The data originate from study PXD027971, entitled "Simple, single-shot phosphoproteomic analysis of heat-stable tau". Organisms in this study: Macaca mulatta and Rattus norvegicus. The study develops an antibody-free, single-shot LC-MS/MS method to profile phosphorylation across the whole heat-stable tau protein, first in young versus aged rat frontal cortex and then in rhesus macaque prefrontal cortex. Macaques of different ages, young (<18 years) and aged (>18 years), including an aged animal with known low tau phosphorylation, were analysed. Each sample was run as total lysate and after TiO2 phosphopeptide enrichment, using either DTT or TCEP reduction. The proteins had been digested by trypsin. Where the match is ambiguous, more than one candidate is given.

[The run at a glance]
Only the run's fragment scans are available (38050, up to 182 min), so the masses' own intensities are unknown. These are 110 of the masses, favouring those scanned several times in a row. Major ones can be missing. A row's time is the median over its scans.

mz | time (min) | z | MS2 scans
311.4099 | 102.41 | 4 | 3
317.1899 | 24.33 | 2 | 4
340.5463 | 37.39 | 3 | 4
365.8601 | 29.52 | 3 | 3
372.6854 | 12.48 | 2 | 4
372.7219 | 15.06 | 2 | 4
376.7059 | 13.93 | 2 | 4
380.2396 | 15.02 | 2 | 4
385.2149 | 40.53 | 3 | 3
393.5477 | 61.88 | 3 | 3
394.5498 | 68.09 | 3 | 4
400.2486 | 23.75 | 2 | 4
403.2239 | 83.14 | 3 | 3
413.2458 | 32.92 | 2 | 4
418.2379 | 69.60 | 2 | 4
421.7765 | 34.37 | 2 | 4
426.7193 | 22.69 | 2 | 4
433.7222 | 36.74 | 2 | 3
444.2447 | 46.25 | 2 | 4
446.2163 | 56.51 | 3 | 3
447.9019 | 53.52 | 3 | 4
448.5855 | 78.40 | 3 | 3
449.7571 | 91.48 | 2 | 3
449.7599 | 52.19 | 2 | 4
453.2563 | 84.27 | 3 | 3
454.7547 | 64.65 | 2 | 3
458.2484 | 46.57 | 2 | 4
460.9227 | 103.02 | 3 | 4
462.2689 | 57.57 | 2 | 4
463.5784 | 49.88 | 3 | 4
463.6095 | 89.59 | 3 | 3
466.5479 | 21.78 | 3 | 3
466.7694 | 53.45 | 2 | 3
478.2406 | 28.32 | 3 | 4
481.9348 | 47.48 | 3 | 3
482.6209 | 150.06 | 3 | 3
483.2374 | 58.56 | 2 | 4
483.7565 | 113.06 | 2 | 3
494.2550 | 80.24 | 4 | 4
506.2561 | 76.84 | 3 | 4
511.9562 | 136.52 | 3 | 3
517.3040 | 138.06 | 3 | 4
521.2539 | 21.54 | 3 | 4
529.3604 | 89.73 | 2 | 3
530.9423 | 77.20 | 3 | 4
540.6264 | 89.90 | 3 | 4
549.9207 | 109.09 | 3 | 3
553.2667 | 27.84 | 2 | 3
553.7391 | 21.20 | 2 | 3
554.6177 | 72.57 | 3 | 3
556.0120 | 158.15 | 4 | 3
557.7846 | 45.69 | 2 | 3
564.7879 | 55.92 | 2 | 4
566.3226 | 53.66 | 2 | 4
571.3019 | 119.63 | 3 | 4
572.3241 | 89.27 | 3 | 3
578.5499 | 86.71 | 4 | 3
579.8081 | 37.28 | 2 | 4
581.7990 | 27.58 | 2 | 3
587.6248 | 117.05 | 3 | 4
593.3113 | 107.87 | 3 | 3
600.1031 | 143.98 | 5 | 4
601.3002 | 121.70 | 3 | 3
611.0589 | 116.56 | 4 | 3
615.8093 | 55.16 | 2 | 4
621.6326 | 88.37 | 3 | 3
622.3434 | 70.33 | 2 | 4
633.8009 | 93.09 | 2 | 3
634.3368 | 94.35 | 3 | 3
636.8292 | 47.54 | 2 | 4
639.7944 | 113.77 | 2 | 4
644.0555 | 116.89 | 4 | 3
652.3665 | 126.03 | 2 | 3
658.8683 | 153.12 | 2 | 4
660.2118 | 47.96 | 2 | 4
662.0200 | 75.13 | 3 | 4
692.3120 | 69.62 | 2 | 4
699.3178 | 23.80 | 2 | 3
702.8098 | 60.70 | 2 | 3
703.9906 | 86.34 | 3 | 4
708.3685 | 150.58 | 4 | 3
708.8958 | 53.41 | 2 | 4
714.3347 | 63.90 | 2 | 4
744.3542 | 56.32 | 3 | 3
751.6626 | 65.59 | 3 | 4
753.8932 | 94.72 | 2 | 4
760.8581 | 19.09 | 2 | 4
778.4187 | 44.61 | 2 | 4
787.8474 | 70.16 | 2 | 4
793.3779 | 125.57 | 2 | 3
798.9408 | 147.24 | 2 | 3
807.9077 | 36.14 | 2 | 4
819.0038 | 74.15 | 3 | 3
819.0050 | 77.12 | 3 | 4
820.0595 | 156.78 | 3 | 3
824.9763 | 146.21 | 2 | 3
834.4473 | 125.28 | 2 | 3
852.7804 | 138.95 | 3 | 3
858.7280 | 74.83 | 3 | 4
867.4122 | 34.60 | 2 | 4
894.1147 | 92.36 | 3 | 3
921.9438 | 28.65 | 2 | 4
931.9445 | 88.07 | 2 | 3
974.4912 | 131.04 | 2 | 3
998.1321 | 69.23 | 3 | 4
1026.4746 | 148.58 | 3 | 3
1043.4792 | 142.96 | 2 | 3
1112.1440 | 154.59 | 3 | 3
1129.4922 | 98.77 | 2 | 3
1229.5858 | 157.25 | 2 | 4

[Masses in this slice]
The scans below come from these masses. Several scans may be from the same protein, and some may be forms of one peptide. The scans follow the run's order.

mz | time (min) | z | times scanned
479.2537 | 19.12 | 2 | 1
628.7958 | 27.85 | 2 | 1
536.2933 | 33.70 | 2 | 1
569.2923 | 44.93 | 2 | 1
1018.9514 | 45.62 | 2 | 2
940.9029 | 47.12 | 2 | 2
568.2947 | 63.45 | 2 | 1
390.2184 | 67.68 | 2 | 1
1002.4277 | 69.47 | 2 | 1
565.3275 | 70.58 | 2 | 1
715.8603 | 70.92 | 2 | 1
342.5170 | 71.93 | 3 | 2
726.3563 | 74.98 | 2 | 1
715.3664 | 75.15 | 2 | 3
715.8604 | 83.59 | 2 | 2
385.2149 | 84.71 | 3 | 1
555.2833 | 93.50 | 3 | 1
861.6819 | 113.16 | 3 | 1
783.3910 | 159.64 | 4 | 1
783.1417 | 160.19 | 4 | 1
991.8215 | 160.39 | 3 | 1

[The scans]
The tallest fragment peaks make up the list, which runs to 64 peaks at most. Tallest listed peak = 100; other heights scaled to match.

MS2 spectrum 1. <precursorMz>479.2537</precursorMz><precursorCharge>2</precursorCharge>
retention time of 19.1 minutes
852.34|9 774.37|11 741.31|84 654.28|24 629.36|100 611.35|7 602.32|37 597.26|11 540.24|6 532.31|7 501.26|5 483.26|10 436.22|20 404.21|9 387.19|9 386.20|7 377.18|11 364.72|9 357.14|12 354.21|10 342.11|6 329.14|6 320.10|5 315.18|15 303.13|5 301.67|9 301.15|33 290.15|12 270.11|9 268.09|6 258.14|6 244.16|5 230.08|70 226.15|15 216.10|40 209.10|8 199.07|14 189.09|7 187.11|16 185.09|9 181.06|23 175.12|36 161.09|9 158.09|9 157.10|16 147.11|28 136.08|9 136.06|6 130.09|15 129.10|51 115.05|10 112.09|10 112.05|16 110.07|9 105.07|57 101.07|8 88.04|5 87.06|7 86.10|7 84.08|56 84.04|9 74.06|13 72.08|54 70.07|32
Proposed peptides:
#1 GGDVPKQEK [0.99]
Source protein: RCSD domain containing 1 (RCSD1, A0A1D5R8U2)
Fragment matches: 147.11 is y1 | 404.21 is y3 | 532.31 is y4 | 629.36 is y5 | 315.18 is y5++ | 364.72 is y6++ | 115.05 is b2 | 230.08 is b3 | 329.14 is b4 | 129.10 is y1-H2O | 130.09 is y1-NH3 | 258.14 is y2-H2O | 386.20 is y3-H2O | 387.19 is y3-NH3 | 611.35 is y5-H2O | 87.06 is a2 | 301.15 is a4 | 354.21 is PKQ internal | 483.26 is PKQE internal | 70.07 is imm P | 72.08 is imm V | 84.04 is imm E-H2O | 84.08 is imm K-NH3 | 88.04 is imm D | 101.07 is imm Q
Probably co-isolated: SQSGGYSDR, charge 2, m/z 478.71; its peaks: 175.12 is y1 | 216.10 is b2 | 290.15 is y2 | 303.13 is b3 | 377.18 is y3 | 540.24 is y4 | 597.26 is y5 | 654.28 is y6 | 741.31 is y7

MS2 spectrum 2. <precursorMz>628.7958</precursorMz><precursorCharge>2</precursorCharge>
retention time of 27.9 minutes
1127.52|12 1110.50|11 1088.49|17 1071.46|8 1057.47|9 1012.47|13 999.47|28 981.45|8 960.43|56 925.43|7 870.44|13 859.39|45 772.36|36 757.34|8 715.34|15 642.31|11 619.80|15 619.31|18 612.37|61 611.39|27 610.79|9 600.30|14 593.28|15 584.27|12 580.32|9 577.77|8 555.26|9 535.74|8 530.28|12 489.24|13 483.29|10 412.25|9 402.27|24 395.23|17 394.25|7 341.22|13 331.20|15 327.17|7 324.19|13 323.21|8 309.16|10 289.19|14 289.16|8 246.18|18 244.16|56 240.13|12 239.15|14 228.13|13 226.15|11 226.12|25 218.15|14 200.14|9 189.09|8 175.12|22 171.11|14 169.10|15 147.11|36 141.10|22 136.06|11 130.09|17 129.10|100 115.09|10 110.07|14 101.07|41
Proposed peptides:
#1 APQTSGPEAENR [0.99]
Source protein: RCSD domain containing 1 (RCSD1, A0A1D5R8U2)
Fragment matches: 175.12 is y1 | 289.16 is y2 | 489.24 is y4 | 715.34 is y6 | 772.36 is y7 | 859.39 is y8 | 960.43 is y9 | 1088.49 is y10 | 593.28 is y11++ | 169.10 is b2 | 1071.46 is y10-NH3 | 535.74 is y10-H2O++ | 584.27 is y11-H2O++ | 141.10 is a2 | 309.16 is PQT-H2O internal | 327.17 is PQT internal | 101.07 is imm Q

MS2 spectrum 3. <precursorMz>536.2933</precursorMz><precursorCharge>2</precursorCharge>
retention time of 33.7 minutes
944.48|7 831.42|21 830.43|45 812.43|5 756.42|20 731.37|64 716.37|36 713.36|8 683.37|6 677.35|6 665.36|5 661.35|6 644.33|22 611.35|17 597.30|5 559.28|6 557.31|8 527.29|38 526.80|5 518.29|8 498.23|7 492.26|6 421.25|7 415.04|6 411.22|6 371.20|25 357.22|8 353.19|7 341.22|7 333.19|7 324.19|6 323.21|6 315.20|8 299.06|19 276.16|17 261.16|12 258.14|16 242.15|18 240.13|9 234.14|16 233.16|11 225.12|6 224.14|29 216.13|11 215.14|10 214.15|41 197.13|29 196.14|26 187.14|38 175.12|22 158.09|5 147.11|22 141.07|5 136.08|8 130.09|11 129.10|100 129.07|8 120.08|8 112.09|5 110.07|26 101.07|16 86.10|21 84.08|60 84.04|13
Proposed peptides:
#1 QLVSSSVHSK [0.99]
Source protein: CDC42 effector protein 4 (CDC42EP4, F7F354)
Fragment matches: 147.11 is y1 | 234.14 is y2 | 371.20 is y3 | 557.31 is y5 | 644.33 is y6 | 731.37 is y7 | 830.43 is y8 | 242.15 is b2 | 341.22 is b3 | 129.10 is y1-H2O | 130.09 is y1-NH3 | 216.13 is y2-H2O | 353.19 is y3-H2O | 713.36 is y7-H2O | 812.43 is y8-H2O | 224.14 is b2-H2O | 225.12 is b2-NH3 | 323.21 is b3-H2O | 324.19 is b3-NH3 | 411.22 is b4-NH3 | 683.37 is b7-H2O | 101.07 is a1 | 214.15 is a2 | 527.29 is p-H2O++ | 84.04 is imm Q-NH3 | 84.08 is imm K-NH3 | 86.10 is imm L/I | 110.07 is imm H

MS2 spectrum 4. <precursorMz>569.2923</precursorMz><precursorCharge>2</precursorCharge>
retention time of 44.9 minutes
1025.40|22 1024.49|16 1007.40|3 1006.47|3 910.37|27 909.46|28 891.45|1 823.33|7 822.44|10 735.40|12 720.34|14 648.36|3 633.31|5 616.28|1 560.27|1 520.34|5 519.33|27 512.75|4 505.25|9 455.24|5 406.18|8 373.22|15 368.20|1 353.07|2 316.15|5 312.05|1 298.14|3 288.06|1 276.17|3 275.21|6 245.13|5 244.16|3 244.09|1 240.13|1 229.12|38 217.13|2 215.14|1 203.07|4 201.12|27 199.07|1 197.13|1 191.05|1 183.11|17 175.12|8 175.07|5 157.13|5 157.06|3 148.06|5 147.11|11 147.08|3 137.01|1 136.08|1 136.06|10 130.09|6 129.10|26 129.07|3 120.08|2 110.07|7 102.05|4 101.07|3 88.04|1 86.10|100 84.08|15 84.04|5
Proposed peptides:
#1 LDSSSEPFKK [0.99]
Source protein: TSC22 domain family protein 1 (TSC22D1, A0A1D5RDM4)
Fragment matches: 147.11 is y1 | 275.21 is y2 | 519.33 is y4 | 648.36 is y5 | 735.40 is y6 | 368.20 is y6++ | 822.44 is y7 | 909.46 is y8 | 455.24 is y8++ | 1024.49 is y9 | 512.75 is y9++ | 229.12 is b2 | 316.15 is b3 | 129.10 is y1-H2O | 130.09 is y1-NH3 | 891.45 is y8-H2O | 1006.47 is y9-H2O | 298.14 is b3-H2O | 201.12 is a2 | 147.08 is SS-CO internal | 157.06 is SS-H2O internal | 175.07 is SS internal | 203.07 is DS internal | 217.13 is PF-CO internal | 245.13 is PF internal | 276.17 is FK internal | 373.22 is PFK internal | 84.04 is imm E-H2O | 84.08 is imm K-NH3 | 86.10 is imm L/I | 88.04 is imm D | 102.05 is imm E | 120.08 is imm F

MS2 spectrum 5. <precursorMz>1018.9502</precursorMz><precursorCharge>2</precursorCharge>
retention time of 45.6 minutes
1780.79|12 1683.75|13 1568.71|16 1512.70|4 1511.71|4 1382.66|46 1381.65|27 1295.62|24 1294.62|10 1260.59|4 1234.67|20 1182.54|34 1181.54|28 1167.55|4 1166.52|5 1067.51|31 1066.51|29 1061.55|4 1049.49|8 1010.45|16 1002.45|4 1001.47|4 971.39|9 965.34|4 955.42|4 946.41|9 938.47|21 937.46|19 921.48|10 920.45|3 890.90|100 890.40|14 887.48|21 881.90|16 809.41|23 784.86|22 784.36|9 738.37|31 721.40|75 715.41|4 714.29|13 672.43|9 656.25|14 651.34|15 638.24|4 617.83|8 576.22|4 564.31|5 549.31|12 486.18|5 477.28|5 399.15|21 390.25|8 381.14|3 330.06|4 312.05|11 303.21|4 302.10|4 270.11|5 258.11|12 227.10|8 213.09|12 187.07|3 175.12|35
Proposed peptides:
#1 AGEPDGESLDEQASSSSSKR [0.99]
Source protein: CDC42 effector protein 4 (CDC42EP4, F7F354)
Fragment matches: 175.12 is y1 | 303.21 is y2 | 390.25 is y3 | 477.28 is y4 | 564.31 is y5 | 651.34 is y6 | 738.37 is y7 | 809.41 is y8 | 937.46 is y9 | 1066.51 is y10 | 1181.54 is y11 | 1294.62 is y12 | 1381.65 is y13 | 784.36 is y15++ | 890.40 is y17++ | 258.11 is b3 | 656.25 is b7 | 971.39 is b10 | 920.45 is y9-NH3 | 1049.49 is y10-NH3 | 881.90 is y17-NH3++ | 946.41 is y18-NH3++ | 638.24 is b7-H2O | 1010.45 is p-NH3++ | 270.11 is PDG internal | 302.10 is DGE internal | 399.15 is GEPD internal | 486.18 is PDGES internal | 938.47 is y9 13C | 1067.51 is y10 13C | 1182.54 is y11 13C | 1382.66 is y13 13C

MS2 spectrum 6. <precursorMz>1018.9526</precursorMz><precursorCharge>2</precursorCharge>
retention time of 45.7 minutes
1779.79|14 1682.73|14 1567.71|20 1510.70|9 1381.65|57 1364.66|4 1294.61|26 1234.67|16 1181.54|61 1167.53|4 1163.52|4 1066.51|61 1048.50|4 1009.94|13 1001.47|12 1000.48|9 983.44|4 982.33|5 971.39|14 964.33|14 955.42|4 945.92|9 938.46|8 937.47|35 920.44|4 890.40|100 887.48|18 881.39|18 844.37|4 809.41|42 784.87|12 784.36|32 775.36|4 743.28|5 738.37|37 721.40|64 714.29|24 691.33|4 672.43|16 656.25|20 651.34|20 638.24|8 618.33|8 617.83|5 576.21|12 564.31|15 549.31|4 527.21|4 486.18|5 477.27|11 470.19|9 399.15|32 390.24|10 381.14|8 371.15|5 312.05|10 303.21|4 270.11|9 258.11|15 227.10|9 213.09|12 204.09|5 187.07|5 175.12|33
The same precursor as scan 5 and at about the same time. The peaks in common include that scan's y8, y9, y10, y11, y12, y13, y15++ and y17++.
Proposed peptides:
#1 AGEPDGESLDEQASSSSSKR [0.99]
Source protein: CDC42 effector protein 4 (CDC42EP4, F7F354)
Fragment matches: 175.12 is y1 | 303.21 is y2 | 390.24 is y3 | 477.27 is y4 | 564.31 is y5 | 651.34 is y6 | 738.37 is y7 | 809.41 is y8 | 937.47 is y9 | 1066.51 is y10 | 1181.54 is y11 | 1294.61 is y12 | 1381.65 is y13 | 691.33 is y13++ | 1510.70 is y14 | 1567.71 is y15 | 784.36 is y15++ | 1682.73 is y16 | 1779.79 is y17 | 890.40 is y17++ | 983.44 is y19++ | 258.11 is b3 | 470.19 is b5 | 527.21 is b6 | 656.25 is b7 | 743.28 is b8 | 971.39 is b10 | 920.44 is y9-NH3 | 1048.50 is y10-H2O | 1163.52 is y11-H2O | 775.36 is y15-H2O++ | 881.39 is y17-H2O++ | 945.92 is y18-H2O++ | 638.24 is b7-H2O | 1009.94 is p-H2O++ | 187.07 is GE internal | 213.09 is PD internal | 227.10 is EP internal | 270.11 is PDG internal | 399.15 is GEPD internal | 486.18 is PDGES internal

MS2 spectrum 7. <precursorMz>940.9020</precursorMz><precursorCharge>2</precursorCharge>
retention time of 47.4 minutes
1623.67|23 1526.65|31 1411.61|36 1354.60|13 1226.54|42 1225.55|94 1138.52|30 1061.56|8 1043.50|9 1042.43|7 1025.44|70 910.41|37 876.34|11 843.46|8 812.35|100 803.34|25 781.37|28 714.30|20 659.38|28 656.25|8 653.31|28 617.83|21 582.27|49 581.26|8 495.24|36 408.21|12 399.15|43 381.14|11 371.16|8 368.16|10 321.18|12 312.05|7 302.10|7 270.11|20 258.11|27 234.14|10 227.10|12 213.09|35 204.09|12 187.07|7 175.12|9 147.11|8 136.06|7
Against scan 5, this peptide measures about 156.10 Da lighter. Shared peaks include scan 5's b3 and b7. Moved by the same mass: that scan's y2 to 147.11 (y1 here), y3 to 234.14 (y2 here), y4 to 321.18 (y3 here), y5 to 408.21 (y4 here), y6 to 495.24 (y5 here).
Proposed peptides:
#1 AGEPDGESLDEQASSSSSK [0.99]
Source protein: CDC42 effector protein 4 (CDC42EP4, F7F354)
Fragment matches: 147.11 is y1 | 234.14 is y2 | 321.18 is y3 | 408.21 is y4 | 495.24 is y5 | 582.27 is y6 | 653.31 is y7 | 781.37 is y8 | 910.41 is y9 | 1025.44 is y10 | 1138.52 is y11 | 1225.55 is y12 | 1354.60 is y13 | 1411.61 is y14 | 1526.65 is y15 | 1623.67 is y16 | 812.35 is y16++ | 258.11 is b3 | 656.25 is b7 | 803.34 is y16-H2O++ | 187.07 is GE internal | 213.09 is PD internal | 227.10 is EP internal | 270.11 is PDG internal | 302.10 is DGE internal | 399.15 is GEPD internal

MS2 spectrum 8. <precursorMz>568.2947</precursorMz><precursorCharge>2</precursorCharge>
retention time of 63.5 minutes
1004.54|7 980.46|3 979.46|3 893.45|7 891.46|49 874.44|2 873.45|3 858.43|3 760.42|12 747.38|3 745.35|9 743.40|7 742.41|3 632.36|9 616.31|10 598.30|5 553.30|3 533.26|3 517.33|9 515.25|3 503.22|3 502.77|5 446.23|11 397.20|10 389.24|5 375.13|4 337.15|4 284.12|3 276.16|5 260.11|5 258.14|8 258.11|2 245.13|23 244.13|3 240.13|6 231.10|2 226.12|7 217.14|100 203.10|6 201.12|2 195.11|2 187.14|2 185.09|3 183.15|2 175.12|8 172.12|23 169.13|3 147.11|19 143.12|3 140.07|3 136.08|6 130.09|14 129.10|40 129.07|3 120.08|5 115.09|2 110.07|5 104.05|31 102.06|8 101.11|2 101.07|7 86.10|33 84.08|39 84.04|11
Proposed peptides:
#1 MIMQDKLEK [0.99]
Source protein: Heat shock protein 105 kDa (HSPH1, F6S529) (or a close relative)
Fragment matches: 147.11 is y1 | 276.16 is y2 | 389.24 is y3 | 517.33 is y4 | 632.36 is y5 | 760.42 is y6 | 891.46 is y7 | 446.23 is y7++ | 1004.54 is y8 | 502.77 is y8++ | 245.13 is b2 | 129.10 is y1-H2O | 130.09 is y1-NH3 | 258.14 is y2-H2O | 742.41 is y6-H2O | 743.40 is y6-NH3 | 873.45 is y7-H2O | 217.14 is a2 | 244.13 is DK internal | 260.11 is MQ internal | 375.13 is MQD internal | 84.04 is imm E-H2O | 84.08 is imm K-NH3 | 86.10 is imm L/I | 101.07 is imm Q | 101.11 is imm K | 102.06 is imm E | 104.05 is imm M

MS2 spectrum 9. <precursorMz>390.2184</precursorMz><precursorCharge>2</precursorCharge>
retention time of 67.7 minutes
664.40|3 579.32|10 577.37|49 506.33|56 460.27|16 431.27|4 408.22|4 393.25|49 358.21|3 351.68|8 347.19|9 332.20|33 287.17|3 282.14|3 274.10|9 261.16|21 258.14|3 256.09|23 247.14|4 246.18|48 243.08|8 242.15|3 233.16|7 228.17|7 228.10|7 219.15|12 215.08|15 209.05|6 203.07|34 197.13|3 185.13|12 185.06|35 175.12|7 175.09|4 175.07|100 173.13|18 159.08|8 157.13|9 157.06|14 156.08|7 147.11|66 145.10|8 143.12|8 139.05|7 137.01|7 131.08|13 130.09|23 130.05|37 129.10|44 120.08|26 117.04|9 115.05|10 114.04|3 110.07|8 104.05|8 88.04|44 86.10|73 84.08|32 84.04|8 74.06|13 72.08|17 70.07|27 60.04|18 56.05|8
Proposed peptides:
#1 DSALFVK [0.99]
Source protein: CDC42 effector protein 4 (CDC42EP4, F7F354)
Fragment matches: 147.11 is y1 | 246.18 is y2 | 393.25 is y3 | 506.33 is y4 | 577.37 is y5 | 664.40 is y6 | 203.07 is b2 | 274.10 is b3 | 129.10 is y1-H2O | 130.09 is y1-NH3 | 228.17 is y2-H2O | 185.06 is b2-H2O | 256.09 is b3-H2O | 88.04 is a1 | 175.07 is a2 | 131.08 is SA-CO internal | 157.13 is AL-CO internal | 159.08 is SA internal | 185.13 is AL internal | 219.15 is FV-CO internal | 233.16 is LF-CO internal | 247.14 is FV internal | 261.16 is LF internal | 332.20 is ALF internal | 431.27 is ALFV internal | 60.04 is imm S | 72.08 is imm V | 84.08 is imm K-NH3 | 86.10 is imm L/I | 120.08 is imm F

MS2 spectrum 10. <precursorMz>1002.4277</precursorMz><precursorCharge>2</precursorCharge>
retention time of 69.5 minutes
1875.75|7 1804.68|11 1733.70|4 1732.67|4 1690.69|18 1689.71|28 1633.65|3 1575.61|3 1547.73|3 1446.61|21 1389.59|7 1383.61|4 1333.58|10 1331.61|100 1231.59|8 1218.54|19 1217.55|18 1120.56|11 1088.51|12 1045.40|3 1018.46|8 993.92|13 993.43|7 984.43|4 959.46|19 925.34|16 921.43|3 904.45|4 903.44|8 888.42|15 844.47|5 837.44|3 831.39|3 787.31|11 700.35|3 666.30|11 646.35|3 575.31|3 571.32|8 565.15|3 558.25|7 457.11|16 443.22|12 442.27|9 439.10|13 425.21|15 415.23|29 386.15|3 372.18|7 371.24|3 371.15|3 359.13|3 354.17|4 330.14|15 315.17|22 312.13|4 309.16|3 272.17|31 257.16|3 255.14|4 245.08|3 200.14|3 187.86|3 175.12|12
Proposed peptides:
#1 KAN[Deamidated]GGEGGDEEAGMEEAVPR [0.99]
Source protein: CDC42 effector protein 4 (CDC42EP4, F7F354)
Fragment matches: 175.12 is y1 | 272.17 is y2 | 371.24 is y3 | 442.27 is y4 | 571.32 is y5 | 700.35 is y6 | 831.39 is y7 | 888.42 is y8 | 959.46 is y9 | 1088.51 is y10 | 1217.55 is y11 | 1389.59 is y13 | 1446.61 is y14 | 1689.71 is y17 | 1875.75 is y19 | 200.14 is b2 | 315.17 is b3 | 372.18 is b4 | 558.25 is b6 | 787.31 is b9 | 1045.40 is b11 | 1633.65 is b17 | 1732.67 is b18 | 255.14 is y2-NH3 | 354.17 is b4-H2O | 993.43 is p-H2O++ | 993.92 is p-NH3++ | 245.08 is DE internal | 1218.54 is y11 13C

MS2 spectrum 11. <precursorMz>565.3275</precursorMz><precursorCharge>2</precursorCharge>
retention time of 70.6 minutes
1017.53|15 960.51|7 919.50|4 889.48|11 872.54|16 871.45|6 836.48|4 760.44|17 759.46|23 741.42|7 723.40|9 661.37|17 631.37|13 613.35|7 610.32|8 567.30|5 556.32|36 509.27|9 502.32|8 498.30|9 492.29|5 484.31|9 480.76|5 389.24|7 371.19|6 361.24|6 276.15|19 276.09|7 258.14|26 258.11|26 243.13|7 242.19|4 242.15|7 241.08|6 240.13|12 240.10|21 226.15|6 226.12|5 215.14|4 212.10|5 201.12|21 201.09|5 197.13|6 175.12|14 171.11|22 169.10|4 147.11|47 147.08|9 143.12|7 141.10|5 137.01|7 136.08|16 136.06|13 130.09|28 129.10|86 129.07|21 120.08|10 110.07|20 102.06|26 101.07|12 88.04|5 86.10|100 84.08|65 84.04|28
Proposed peptides:
#1 EQIKELIEK [0.99]
Source protein: TSC22 domain family protein 1 (TSC22D1, A0A1D5RDM4)
Fragment matches: 147.11 is y1 | 276.15 is y2 | 389.24 is y3 | 502.32 is y4 | 631.37 is y5 | 759.46 is y6 | 872.54 is y7 | 258.11 is b2 | 371.19 is b3 | 741.42 is b6 | 129.10 is y1-H2O | 130.09 is y1-NH3 | 258.14 is y2-H2O | 484.31 is y4-H2O | 613.35 is y5-H2O | 492.29 is y8-NH3++ | 240.10 is b2-H2O | 241.08 is b2-NH3 | 610.32 is b5-H2O | 723.40 is b6-H2O | 102.06 is a1 | 556.32 is p-H2O++ | 215.14 is EL-CO internal | 242.19 is IK internal | 243.13 is EL internal | 84.04 is imm E-H2O | 84.08 is imm K-NH3 | 86.10 is imm L/I | 101.07 is imm Q
Probably co-isolated: LGAEVYHTLK, charge 2, m/z 565.81; its peaks: 171.11 is b2 | 242.15 is b3 | 361.24 is y3 | 498.30 is y4 | 661.37 is y5 | 889.48 is y7 | 960.51 is y8 | 1017.53 is y9

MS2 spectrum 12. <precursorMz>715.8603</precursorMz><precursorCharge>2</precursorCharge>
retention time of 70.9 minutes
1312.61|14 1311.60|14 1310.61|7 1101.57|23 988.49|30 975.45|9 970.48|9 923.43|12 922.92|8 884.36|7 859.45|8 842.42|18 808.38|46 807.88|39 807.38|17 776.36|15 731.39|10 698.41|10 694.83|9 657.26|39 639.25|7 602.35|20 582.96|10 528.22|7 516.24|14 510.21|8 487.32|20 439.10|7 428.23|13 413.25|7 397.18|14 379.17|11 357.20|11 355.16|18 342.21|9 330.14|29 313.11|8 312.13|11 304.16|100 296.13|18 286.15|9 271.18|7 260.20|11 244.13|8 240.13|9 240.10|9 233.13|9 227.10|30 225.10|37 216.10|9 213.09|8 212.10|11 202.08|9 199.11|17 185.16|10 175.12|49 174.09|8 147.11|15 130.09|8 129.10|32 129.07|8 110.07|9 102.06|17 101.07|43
Proposed peptides:
#1 NSQLEQEN[Deamidated]NLLK [0.95]
Source protein: TSC22 domain family protein 1 (TSC22D1, A0A1D5RDM4)
Fragment matches: 147.11 is y1 | 260.20 is y2 | 487.32 is y4 | 602.35 is y5 | 731.39 is y6 | 859.45 is y7 | 988.49 is y8 | 1101.57 is y9 | 202.08 is b2 | 330.14 is b3 | 129.10 is y1-H2O | 130.09 is y1-NH3 | 357.20 is y6-H2O++ | 842.42 is y7-NH3 | 970.48 is y8-H2O | 312.13 is b3-H2O | 313.11 is b3-NH3 | 174.09 is a2 | 101.07 is imm Q | 102.06 is imm E

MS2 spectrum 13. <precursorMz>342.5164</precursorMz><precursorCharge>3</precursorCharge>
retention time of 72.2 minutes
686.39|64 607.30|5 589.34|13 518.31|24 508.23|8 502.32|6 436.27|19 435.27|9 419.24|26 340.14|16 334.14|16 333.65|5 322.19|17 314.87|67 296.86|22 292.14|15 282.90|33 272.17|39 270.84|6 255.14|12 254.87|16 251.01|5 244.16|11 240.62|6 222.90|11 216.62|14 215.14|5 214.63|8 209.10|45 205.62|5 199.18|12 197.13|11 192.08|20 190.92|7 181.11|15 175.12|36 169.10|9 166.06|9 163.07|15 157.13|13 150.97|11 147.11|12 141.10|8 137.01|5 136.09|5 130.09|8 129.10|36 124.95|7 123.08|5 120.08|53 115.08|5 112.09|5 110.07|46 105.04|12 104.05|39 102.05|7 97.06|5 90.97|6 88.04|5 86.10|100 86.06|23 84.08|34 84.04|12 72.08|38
Proposed peptides:
#1 MAHPAVFPR [0.99]
Source protein: TSC22 domain family protein 1 (TSC22D1, A0A1D5RDM4)
Fragment matches: 175.12 is y1 | 272.17 is y2 | 419.24 is y3 | 518.31 is y4 | 589.34 is y5 | 686.39 is y6 | 340.14 is b3 | 508.23 is b5 | 607.30 is b6 | 255.14 is y2-NH3 | 72.08 is imm V | 104.05 is imm M | 110.07 is imm H | 112.09 is imm R-NH3 | 120.08 is imm F

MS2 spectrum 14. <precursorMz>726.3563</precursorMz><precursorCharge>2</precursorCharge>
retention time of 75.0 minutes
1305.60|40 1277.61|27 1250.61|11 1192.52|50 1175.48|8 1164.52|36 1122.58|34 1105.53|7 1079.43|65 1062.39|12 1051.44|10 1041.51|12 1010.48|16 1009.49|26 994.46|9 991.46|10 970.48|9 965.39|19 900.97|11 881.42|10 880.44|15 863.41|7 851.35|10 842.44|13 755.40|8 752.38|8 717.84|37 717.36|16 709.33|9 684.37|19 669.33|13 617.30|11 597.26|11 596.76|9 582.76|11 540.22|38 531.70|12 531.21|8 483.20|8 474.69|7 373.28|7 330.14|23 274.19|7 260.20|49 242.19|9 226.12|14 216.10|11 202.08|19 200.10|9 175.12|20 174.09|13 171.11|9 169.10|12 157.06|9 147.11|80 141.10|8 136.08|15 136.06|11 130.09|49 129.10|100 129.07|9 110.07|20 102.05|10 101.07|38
Against scan 12, this peptide measures about 20.99 Da heavier. Recurring here: that scan's b2, b3, y1 and y2. Shifted by that mass: that scan's y7 to 880.44, y8 to 1009.49, y9 to 1122.58.
Proposed peptides:
#1 NSQLEQENNLLK plus a sodium ion in place of a proton (+21.982 Da), site not determined [0.90]
Source protein: TSC22 domain family protein 1 (TSC22D1, A0A1D5RDM4)
Fragment matches: 147.11 is y1 | 260.20 is y2 | 373.28 is y3 | 880.44 is y7 | 1009.49 is y8 | 1122.58 is y9 | 669.33 is y11++ | 202.08 is b2 | 330.14 is b3 | 851.35 is b7 | 965.39 is b8 | 1079.43 is b9 | 1192.52 is b10 | 1305.60 is b11 | 129.10 is y1-H2O | 130.09 is y1-NH3 | 242.19 is y2-H2O | 617.30 is y10-NH3++ | 174.09 is a2 | 1051.44 is a9 | 1164.52 is a10 | 717.36 is p-H2O++ | 717.84 is p-NH3++ | 216.10 is SQ internal | 101.07 is imm Q | 102.05 is imm E

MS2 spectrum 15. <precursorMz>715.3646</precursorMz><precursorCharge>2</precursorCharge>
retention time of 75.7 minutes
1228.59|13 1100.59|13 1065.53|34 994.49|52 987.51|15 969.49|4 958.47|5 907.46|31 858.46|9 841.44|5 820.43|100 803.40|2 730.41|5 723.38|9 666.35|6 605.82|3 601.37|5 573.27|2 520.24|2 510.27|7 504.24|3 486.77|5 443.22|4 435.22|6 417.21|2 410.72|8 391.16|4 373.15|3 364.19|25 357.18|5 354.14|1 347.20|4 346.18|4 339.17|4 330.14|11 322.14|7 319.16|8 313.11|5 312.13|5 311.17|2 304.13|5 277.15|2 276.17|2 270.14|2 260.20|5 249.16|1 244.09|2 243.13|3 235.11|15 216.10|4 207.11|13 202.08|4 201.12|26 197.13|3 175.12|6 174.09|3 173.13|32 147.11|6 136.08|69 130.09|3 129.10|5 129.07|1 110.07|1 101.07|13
Against scan 12, the neutral mass is about 0.99 Da lighter. The peaks in common include scan 12's b2, b3, y1 and y2. Moved by the same mass: that scan's y5 to 601.37, y6 to 730.41, y7 to 858.46, y8 to 987.51, y9 to 1100.59.
Proposed peptides:
#1 NSQLEQENNLLK [0.99]
Source protein: TSC22 domain family protein 1 (TSC22D1, A0A1D5RDM4)
Fragment matches: 147.11 is y1 | 260.20 is y2 | 601.37 is y5 | 730.41 is y6 | 858.46 is y7 | 987.51 is y8 | 1100.59 is y9 | 202.08 is b2 | 330.14 is b3 | 443.22 is b4 | 129.10 is y1-H2O | 130.09 is y1-NH3 | 841.44 is y7-NH3 | 969.49 is y8-H2O | 605.82 is y10-H2O++ | 312.13 is b3-H2O | 313.11 is b3-NH3 | 174.09 is a2 | 101.07 is imm Q

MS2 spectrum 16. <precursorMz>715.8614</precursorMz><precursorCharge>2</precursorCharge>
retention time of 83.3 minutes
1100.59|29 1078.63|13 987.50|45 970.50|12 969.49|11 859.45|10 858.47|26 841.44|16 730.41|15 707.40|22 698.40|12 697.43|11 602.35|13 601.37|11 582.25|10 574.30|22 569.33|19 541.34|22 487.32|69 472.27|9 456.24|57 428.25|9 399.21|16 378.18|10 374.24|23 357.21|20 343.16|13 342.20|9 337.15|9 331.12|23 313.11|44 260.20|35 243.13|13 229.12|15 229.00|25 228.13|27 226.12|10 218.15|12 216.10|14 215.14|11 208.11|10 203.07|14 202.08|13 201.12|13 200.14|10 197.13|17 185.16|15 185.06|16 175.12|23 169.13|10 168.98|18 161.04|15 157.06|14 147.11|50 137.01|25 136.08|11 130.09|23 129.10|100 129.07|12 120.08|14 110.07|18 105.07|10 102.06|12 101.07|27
The same precursor as scan 12, but 12 min later. A modification may sit on another residue here, which would move the fragments between the two sites. Shared peaks include scan 12's y1, y2 and y4.
Proposed peptides:
#1 N[Deamidated]SQLEQENNLLK [0.95]
Source protein: TSC22 domain family protein 1 (TSC22D1, A0A1D5RDM4)
Fragment matches: 147.11 is y1 | 260.20 is y2 | 487.32 is y4 | 601.37 is y5 | 730.41 is y6 | 858.47 is y7 | 987.50 is y8 | 1100.59 is y9 | 203.07 is b2 | 331.12 is b3 | 129.10 is y1-H2O | 130.09 is y1-NH3 | 841.44 is y7-NH3 | 969.49 is y8-H2O | 185.06 is b2-H2O | 313.11 is b3-H2O | 101.07 is imm Q | 102.06 is imm E | 970.50 is y8-H2O 13C

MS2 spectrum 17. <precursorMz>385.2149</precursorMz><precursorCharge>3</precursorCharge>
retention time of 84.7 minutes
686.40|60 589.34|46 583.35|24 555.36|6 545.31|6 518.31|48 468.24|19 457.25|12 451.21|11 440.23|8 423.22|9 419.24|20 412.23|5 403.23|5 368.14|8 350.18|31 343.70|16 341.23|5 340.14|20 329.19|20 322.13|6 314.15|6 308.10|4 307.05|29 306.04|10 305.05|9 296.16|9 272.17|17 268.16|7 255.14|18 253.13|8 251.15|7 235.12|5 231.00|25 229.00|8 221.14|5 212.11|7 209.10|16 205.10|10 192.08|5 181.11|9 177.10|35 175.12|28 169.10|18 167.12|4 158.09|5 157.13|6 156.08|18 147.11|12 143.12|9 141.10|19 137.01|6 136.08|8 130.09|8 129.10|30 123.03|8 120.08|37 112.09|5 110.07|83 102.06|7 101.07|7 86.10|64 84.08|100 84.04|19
Against scan 13, this peptide measures about 128.10 Da heavier. Recurring here: that scan's y1, y2, y3, y4, y5 and y6. Moved by the same mass: scan 13's b3 to 468.24 (b4 here).
Proposed peptides:
#1 KMAHPAVFPR [0.99]
Source protein: TSC22 domain family protein 1 (TSC22D1, A0A1D5RDM4)
Fragment matches: 175.12 is y1 | 272.17 is y2 | 419.24 is y3 | 518.31 is y4 | 589.34 is y5 | 686.40 is y6 | 343.70 is y6++ | 412.23 is y7++ | 468.24 is b4 | 158.09 is y1-NH3 | 255.14 is y2-NH3 | 314.15 is b3-NH3 | 451.21 is b4-NH3 | 268.16 is PAV internal | 340.14 is MAH internal | 84.08 is imm K-NH3 | 110.07 is imm H | 112.09 is imm R-NH3 | 120.08 is imm F
Probably co-isolated: AIRLELQGPR, charge 3, m/z 384.90; its peaks: 329.19 is y3 | 341.23 is b3 | 457.25 is y4 | 583.35 is b5

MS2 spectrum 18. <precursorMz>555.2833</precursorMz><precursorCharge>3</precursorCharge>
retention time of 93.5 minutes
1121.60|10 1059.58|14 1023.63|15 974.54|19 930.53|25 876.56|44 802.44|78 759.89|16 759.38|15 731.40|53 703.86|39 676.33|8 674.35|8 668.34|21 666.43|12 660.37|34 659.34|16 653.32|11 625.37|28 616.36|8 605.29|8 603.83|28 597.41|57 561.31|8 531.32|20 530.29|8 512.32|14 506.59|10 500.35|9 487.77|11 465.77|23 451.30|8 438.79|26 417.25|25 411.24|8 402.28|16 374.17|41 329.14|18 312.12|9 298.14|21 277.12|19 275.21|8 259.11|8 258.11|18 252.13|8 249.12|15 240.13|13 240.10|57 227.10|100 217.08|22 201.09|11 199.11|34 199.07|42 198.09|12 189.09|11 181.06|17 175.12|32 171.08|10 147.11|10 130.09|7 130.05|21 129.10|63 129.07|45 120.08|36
Proposed peptides:
#1 EMLTMQKAIEPTGSK [0.90]
Source protein: Zinc finger imprinted 3 (ZIM3, F7FCB2)
Fragment matches: 147.11 is y1 | 731.40 is y7 | 802.44 is y8 | 930.53 is y9 | 465.77 is y9++ | 759.38 is b14++ | 129.10 is y1-H2O | 130.09 is y1-NH3 | 759.89 is b14++ 13C

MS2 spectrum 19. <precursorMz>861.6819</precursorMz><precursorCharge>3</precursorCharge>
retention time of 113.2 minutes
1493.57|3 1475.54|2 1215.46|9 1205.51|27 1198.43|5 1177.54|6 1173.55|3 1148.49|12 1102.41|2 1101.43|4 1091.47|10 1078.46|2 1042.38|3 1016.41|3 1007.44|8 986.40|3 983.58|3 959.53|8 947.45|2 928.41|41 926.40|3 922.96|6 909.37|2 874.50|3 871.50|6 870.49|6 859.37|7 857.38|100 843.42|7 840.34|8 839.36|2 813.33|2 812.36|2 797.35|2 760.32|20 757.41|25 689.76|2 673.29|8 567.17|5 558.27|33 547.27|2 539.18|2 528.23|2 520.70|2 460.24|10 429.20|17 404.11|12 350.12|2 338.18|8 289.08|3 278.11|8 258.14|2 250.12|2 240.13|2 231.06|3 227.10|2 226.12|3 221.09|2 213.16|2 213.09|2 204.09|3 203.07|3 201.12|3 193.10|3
Proposed peptides:
#1 [Acetyl]-MDDYKYQDNYGGYAPSDGYYR [0.99]
Source protein: Synaptic vesicle glycoprotein 2B (SV2B, F6VJM4)
Fragment matches: 338.18 is y2 | 558.27 is y4 | 673.29 is y5 | 760.32 is y6 | 857.38 is y7 | 429.20 is y7++ | 928.41 is y8 | 1091.47 is y9 | 1148.49 is y10 | 1205.51 is y11 | 289.08 is b2 | 404.11 is b3 | 567.17 is b4 | 986.40 is b7 | 1101.43 is b8 | 1215.46 is b9 | 689.76 is b10++ | 839.36 is y7-H2O | 840.34 is y7-NH3 | 1198.43 is b9-NH3 | 1475.54 is b12-NH3 | 539.18 is a4 | 193.10 is YG-CO internal | 203.07 is SD internal | 221.09 is YG internal | 231.06 is DD internal | 250.12 is NY-CO internal | 278.11 is NY internal

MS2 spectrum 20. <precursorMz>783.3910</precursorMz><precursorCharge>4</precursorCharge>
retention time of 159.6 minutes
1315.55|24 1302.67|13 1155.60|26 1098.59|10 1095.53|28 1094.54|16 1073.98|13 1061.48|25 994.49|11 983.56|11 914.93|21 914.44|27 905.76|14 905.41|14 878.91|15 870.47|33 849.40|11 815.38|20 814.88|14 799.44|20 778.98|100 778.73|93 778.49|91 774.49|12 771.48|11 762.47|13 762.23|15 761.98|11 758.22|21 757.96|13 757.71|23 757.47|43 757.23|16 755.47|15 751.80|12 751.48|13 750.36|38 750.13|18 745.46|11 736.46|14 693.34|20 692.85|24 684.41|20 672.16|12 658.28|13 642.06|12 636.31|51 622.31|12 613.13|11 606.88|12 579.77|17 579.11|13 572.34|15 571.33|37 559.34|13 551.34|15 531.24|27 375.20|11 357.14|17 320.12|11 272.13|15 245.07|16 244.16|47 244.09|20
Proposed peptides:
#1 RN[Deamidated]GAAGPHSPDPLLDEQAFGDLADLPVMPK with an M+1 precursor [0.90]
Source protein: CDC42 effector protein 4 (CDC42EP4, F7F354)
Fragment matches: 244.16 is y2 | 375.20 is y3 | 571.33 is y5 | 684.41 is y6 | 799.44 is y7 | 870.47 is y8 | 983.56 is y9 | 1098.59 is y10 | 1155.60 is y11 | 1302.67 is y12 | 272.13 is b2 | 849.40 is b9 | 1061.48 is b11 | 531.24 is b11++ | 579.77 is b12++ | 636.31 is b13++ | 692.85 is b14++ | 750.36 is b15++ | 814.88 is b16++ | 878.91 is b17++ | 914.44 is b18++ | 1073.98 is b21++ | 905.41 is b18-H2O++ | 244.09 is N[Deamidated]GA internal | 320.12 is FGD internal | 815.38 is b16++ 13C

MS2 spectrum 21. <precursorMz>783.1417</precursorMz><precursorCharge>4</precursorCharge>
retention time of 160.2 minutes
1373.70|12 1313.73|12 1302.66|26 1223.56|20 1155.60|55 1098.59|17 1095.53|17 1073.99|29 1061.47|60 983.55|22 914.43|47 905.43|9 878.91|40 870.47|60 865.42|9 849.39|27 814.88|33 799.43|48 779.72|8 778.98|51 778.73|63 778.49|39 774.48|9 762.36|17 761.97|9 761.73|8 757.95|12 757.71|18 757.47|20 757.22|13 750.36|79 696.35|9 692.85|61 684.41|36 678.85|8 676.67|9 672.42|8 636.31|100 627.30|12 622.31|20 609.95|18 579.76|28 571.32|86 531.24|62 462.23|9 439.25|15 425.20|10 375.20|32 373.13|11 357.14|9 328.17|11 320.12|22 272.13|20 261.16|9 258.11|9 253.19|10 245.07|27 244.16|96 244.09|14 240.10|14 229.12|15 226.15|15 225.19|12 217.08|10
Proposed peptides:
#1 RN[Deamidated]GAAGPHSPDPLLDEQAFGDLADLPVMPK [0.95]
Source protein: CDC42 effector protein 4 (CDC42EP4, F7F354)
Fragment matches: 244.16 is y2 | 375.20 is y3 | 571.32 is y5 | 684.41 is y6 | 799.43 is y7 | 870.47 is y8 | 983.55 is y9 | 1098.59 is y10 | 1155.60 is y11 | 1302.66 is y12 | 1373.70 is y13 | 272.13 is b2 | 762.36 is b8 | 849.39 is b9 | 425.20 is b9++ | 1061.47 is b11 | 531.24 is b11++ | 579.76 is b12++ | 636.31 is b13++ | 692.85 is b14++ | 462.23 is b14+++ | 750.36 is b15++ | 814.88 is b16++ | 878.91 is b17++ | 914.43 is b18++ | 609.95 is b18+++ | 1073.99 is b21++ | 1223.56 is b24++ | 226.15 is y2-H2O | 678.85 is y13-NH3++ | 627.30 is b13-H2O++ | 905.43 is b18-H2O++ | 217.08 is DE-CO internal | 229.12 is LD internal | 240.10 is EQ-H2O internal | 244.09 is N[Deamidated]GA internal | 245.07 is DE internal | 258.11 is EQ internal | 320.12 is FGD internal | 328.17 is PVM internal | 373.13 is DEQ internal | 439.25 is DPLL internal | 696.35 is PLLDEQ internal

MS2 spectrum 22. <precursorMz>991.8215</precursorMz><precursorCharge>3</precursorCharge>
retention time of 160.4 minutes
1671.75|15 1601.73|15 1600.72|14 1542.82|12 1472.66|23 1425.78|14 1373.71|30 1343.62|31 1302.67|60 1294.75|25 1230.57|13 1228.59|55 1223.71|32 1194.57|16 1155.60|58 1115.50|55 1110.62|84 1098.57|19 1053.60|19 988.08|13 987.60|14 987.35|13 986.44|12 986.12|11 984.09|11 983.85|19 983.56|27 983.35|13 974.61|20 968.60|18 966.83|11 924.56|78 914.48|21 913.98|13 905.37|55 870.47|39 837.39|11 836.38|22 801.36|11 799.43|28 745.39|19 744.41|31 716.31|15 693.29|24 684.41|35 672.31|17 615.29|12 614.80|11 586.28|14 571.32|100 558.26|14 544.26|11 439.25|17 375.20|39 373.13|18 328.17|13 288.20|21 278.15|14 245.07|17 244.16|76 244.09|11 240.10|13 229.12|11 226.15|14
Against scan 21, the neutral mass is about 156.10 Da lighter. Recurring here: that scan's y6, y7, y8, y9, y10, y11, y12 and y13. Shifted by that mass, divided by the ion's charge: scan 21's b9 to 693.29 (b8 here), b11 to 905.37 (b10 here), b13++ to 558.26 (b12++ here), b14++ to 614.80 (b13++ here), b15++ to 672.31 (b14++ here).
Proposed peptides:
#1 N[Deamidated]GAAGPHSPDPLLDEQAFGDLADLPVMPK [0.95]
Source protein: CDC42 effector protein 4 (CDC42EP4, F7F354)
Fragment matches: 244.16 is y2 | 375.20 is y3 | 571.32 is y5 | 684.41 is y6 | 799.43 is y7 | 870.47 is y8 | 983.56 is y9 | 1098.57 is y10 | 1155.60 is y11 | 1302.67 is y12 | 1373.71 is y13 | 244.09 is b3 | 693.29 is b8 | 905.37 is b10 | 1115.50 is b12 | 558.26 is b12++ | 1228.59 is b13 | 614.80 is b13++ | 1343.62 is b14 | 672.31 is b14++ | 1472.66 is b15 | 1600.72 is b16 | 1671.75 is b17 | 836.38 is b17++ | 226.15 is y2-H2O | 229.12 is LD internal | 328.17 is PVM internal | 373.13 is DEQ internal | 439.25 is DPLL internal | 615.29 is b13++ 13C | 1601.73 is b16 13C

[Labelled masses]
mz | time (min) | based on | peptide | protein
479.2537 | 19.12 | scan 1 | GGDVPKQEK | RCSD1
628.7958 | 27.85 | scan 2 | APQTSGPEAENR | RCSD1
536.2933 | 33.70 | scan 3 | QLVSSSVHSK | CDC42EP4
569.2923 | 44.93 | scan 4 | LDSSSEPFKK | TSC22D1
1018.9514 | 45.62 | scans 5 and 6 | AGEPDGESLDEQASSSSSKR | CDC42EP4
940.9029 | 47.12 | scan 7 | AGEPDGESLDEQASSSSSK | CDC42EP4
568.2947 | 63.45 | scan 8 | MIMQDKLEK | HSPH1 (or a close relative)
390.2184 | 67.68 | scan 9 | DSALFVK | CDC42EP4
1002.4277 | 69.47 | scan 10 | KAN[Deamidated]GGEGGDEEAGMEEAVPR | CDC42EP4
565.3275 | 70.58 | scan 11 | EQIKELIEK | TSC22D1
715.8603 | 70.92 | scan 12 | NSQLEQEN[Deamidated]NLLK | TSC22D1
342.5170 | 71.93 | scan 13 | MAHPAVFPR | TSC22D1
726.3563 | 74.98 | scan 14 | NSQLEQENNLLK plus a sodium ion in place of a proton (+21.982 Da), site not determined | TSC22D1
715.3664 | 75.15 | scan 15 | NSQLEQENNLLK | TSC22D1
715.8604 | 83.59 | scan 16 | N[Deamidated]SQLEQENNLLK | TSC22D1
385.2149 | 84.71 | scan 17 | KMAHPAVFPR | TSC22D1
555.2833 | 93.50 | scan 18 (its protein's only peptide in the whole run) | EMLTMQKAIEPTGSK | ZIM3 (rests on one peptide)
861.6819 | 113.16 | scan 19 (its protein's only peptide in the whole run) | [Acetyl]-MDDYKYQDNYGGYAPSDGYYR | SV2B (rests on one peptide)
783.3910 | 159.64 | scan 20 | RN[Deamidated]GAAGPHSPDPLLDEQAFGDLADLPVMPK with an M+1 precursor | CDC42EP4
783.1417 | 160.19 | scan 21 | RN[Deamidated]GAAGPHSPDPLLDEQAFGDLADLPVMPK | CDC42EP4
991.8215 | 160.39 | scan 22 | N[Deamidated]GAAGPHSPDPLLDEQAFGDLADLPVMPK | CDC42EP4

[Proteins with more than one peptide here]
- Scans 1 and 2: 2 peptides of RCSD domain containing 1 (RCSD1, A0A1D5R8U2). These scans cover residues 284-295 and 358-366 of its 416 residues.
- Scans 3, 5, 6, 7, 9, 10, 20, 21 and 22: 7 peptides of CDC42 effector protein 4 (CDC42EP4, F7F354). These scans cover residues 6-15, 57-76, 108-114 and 146-195 of its 356 residues.
- Scans 4, 11, 12, 13, 14, 15, 16 and 17: 5 peptides of TSC22 domain family protein 1 (TSC22D1, A0A1D5RDM4). These scans cover residues 22-31, 410-419 and 1001-1021 of its 1066 residues.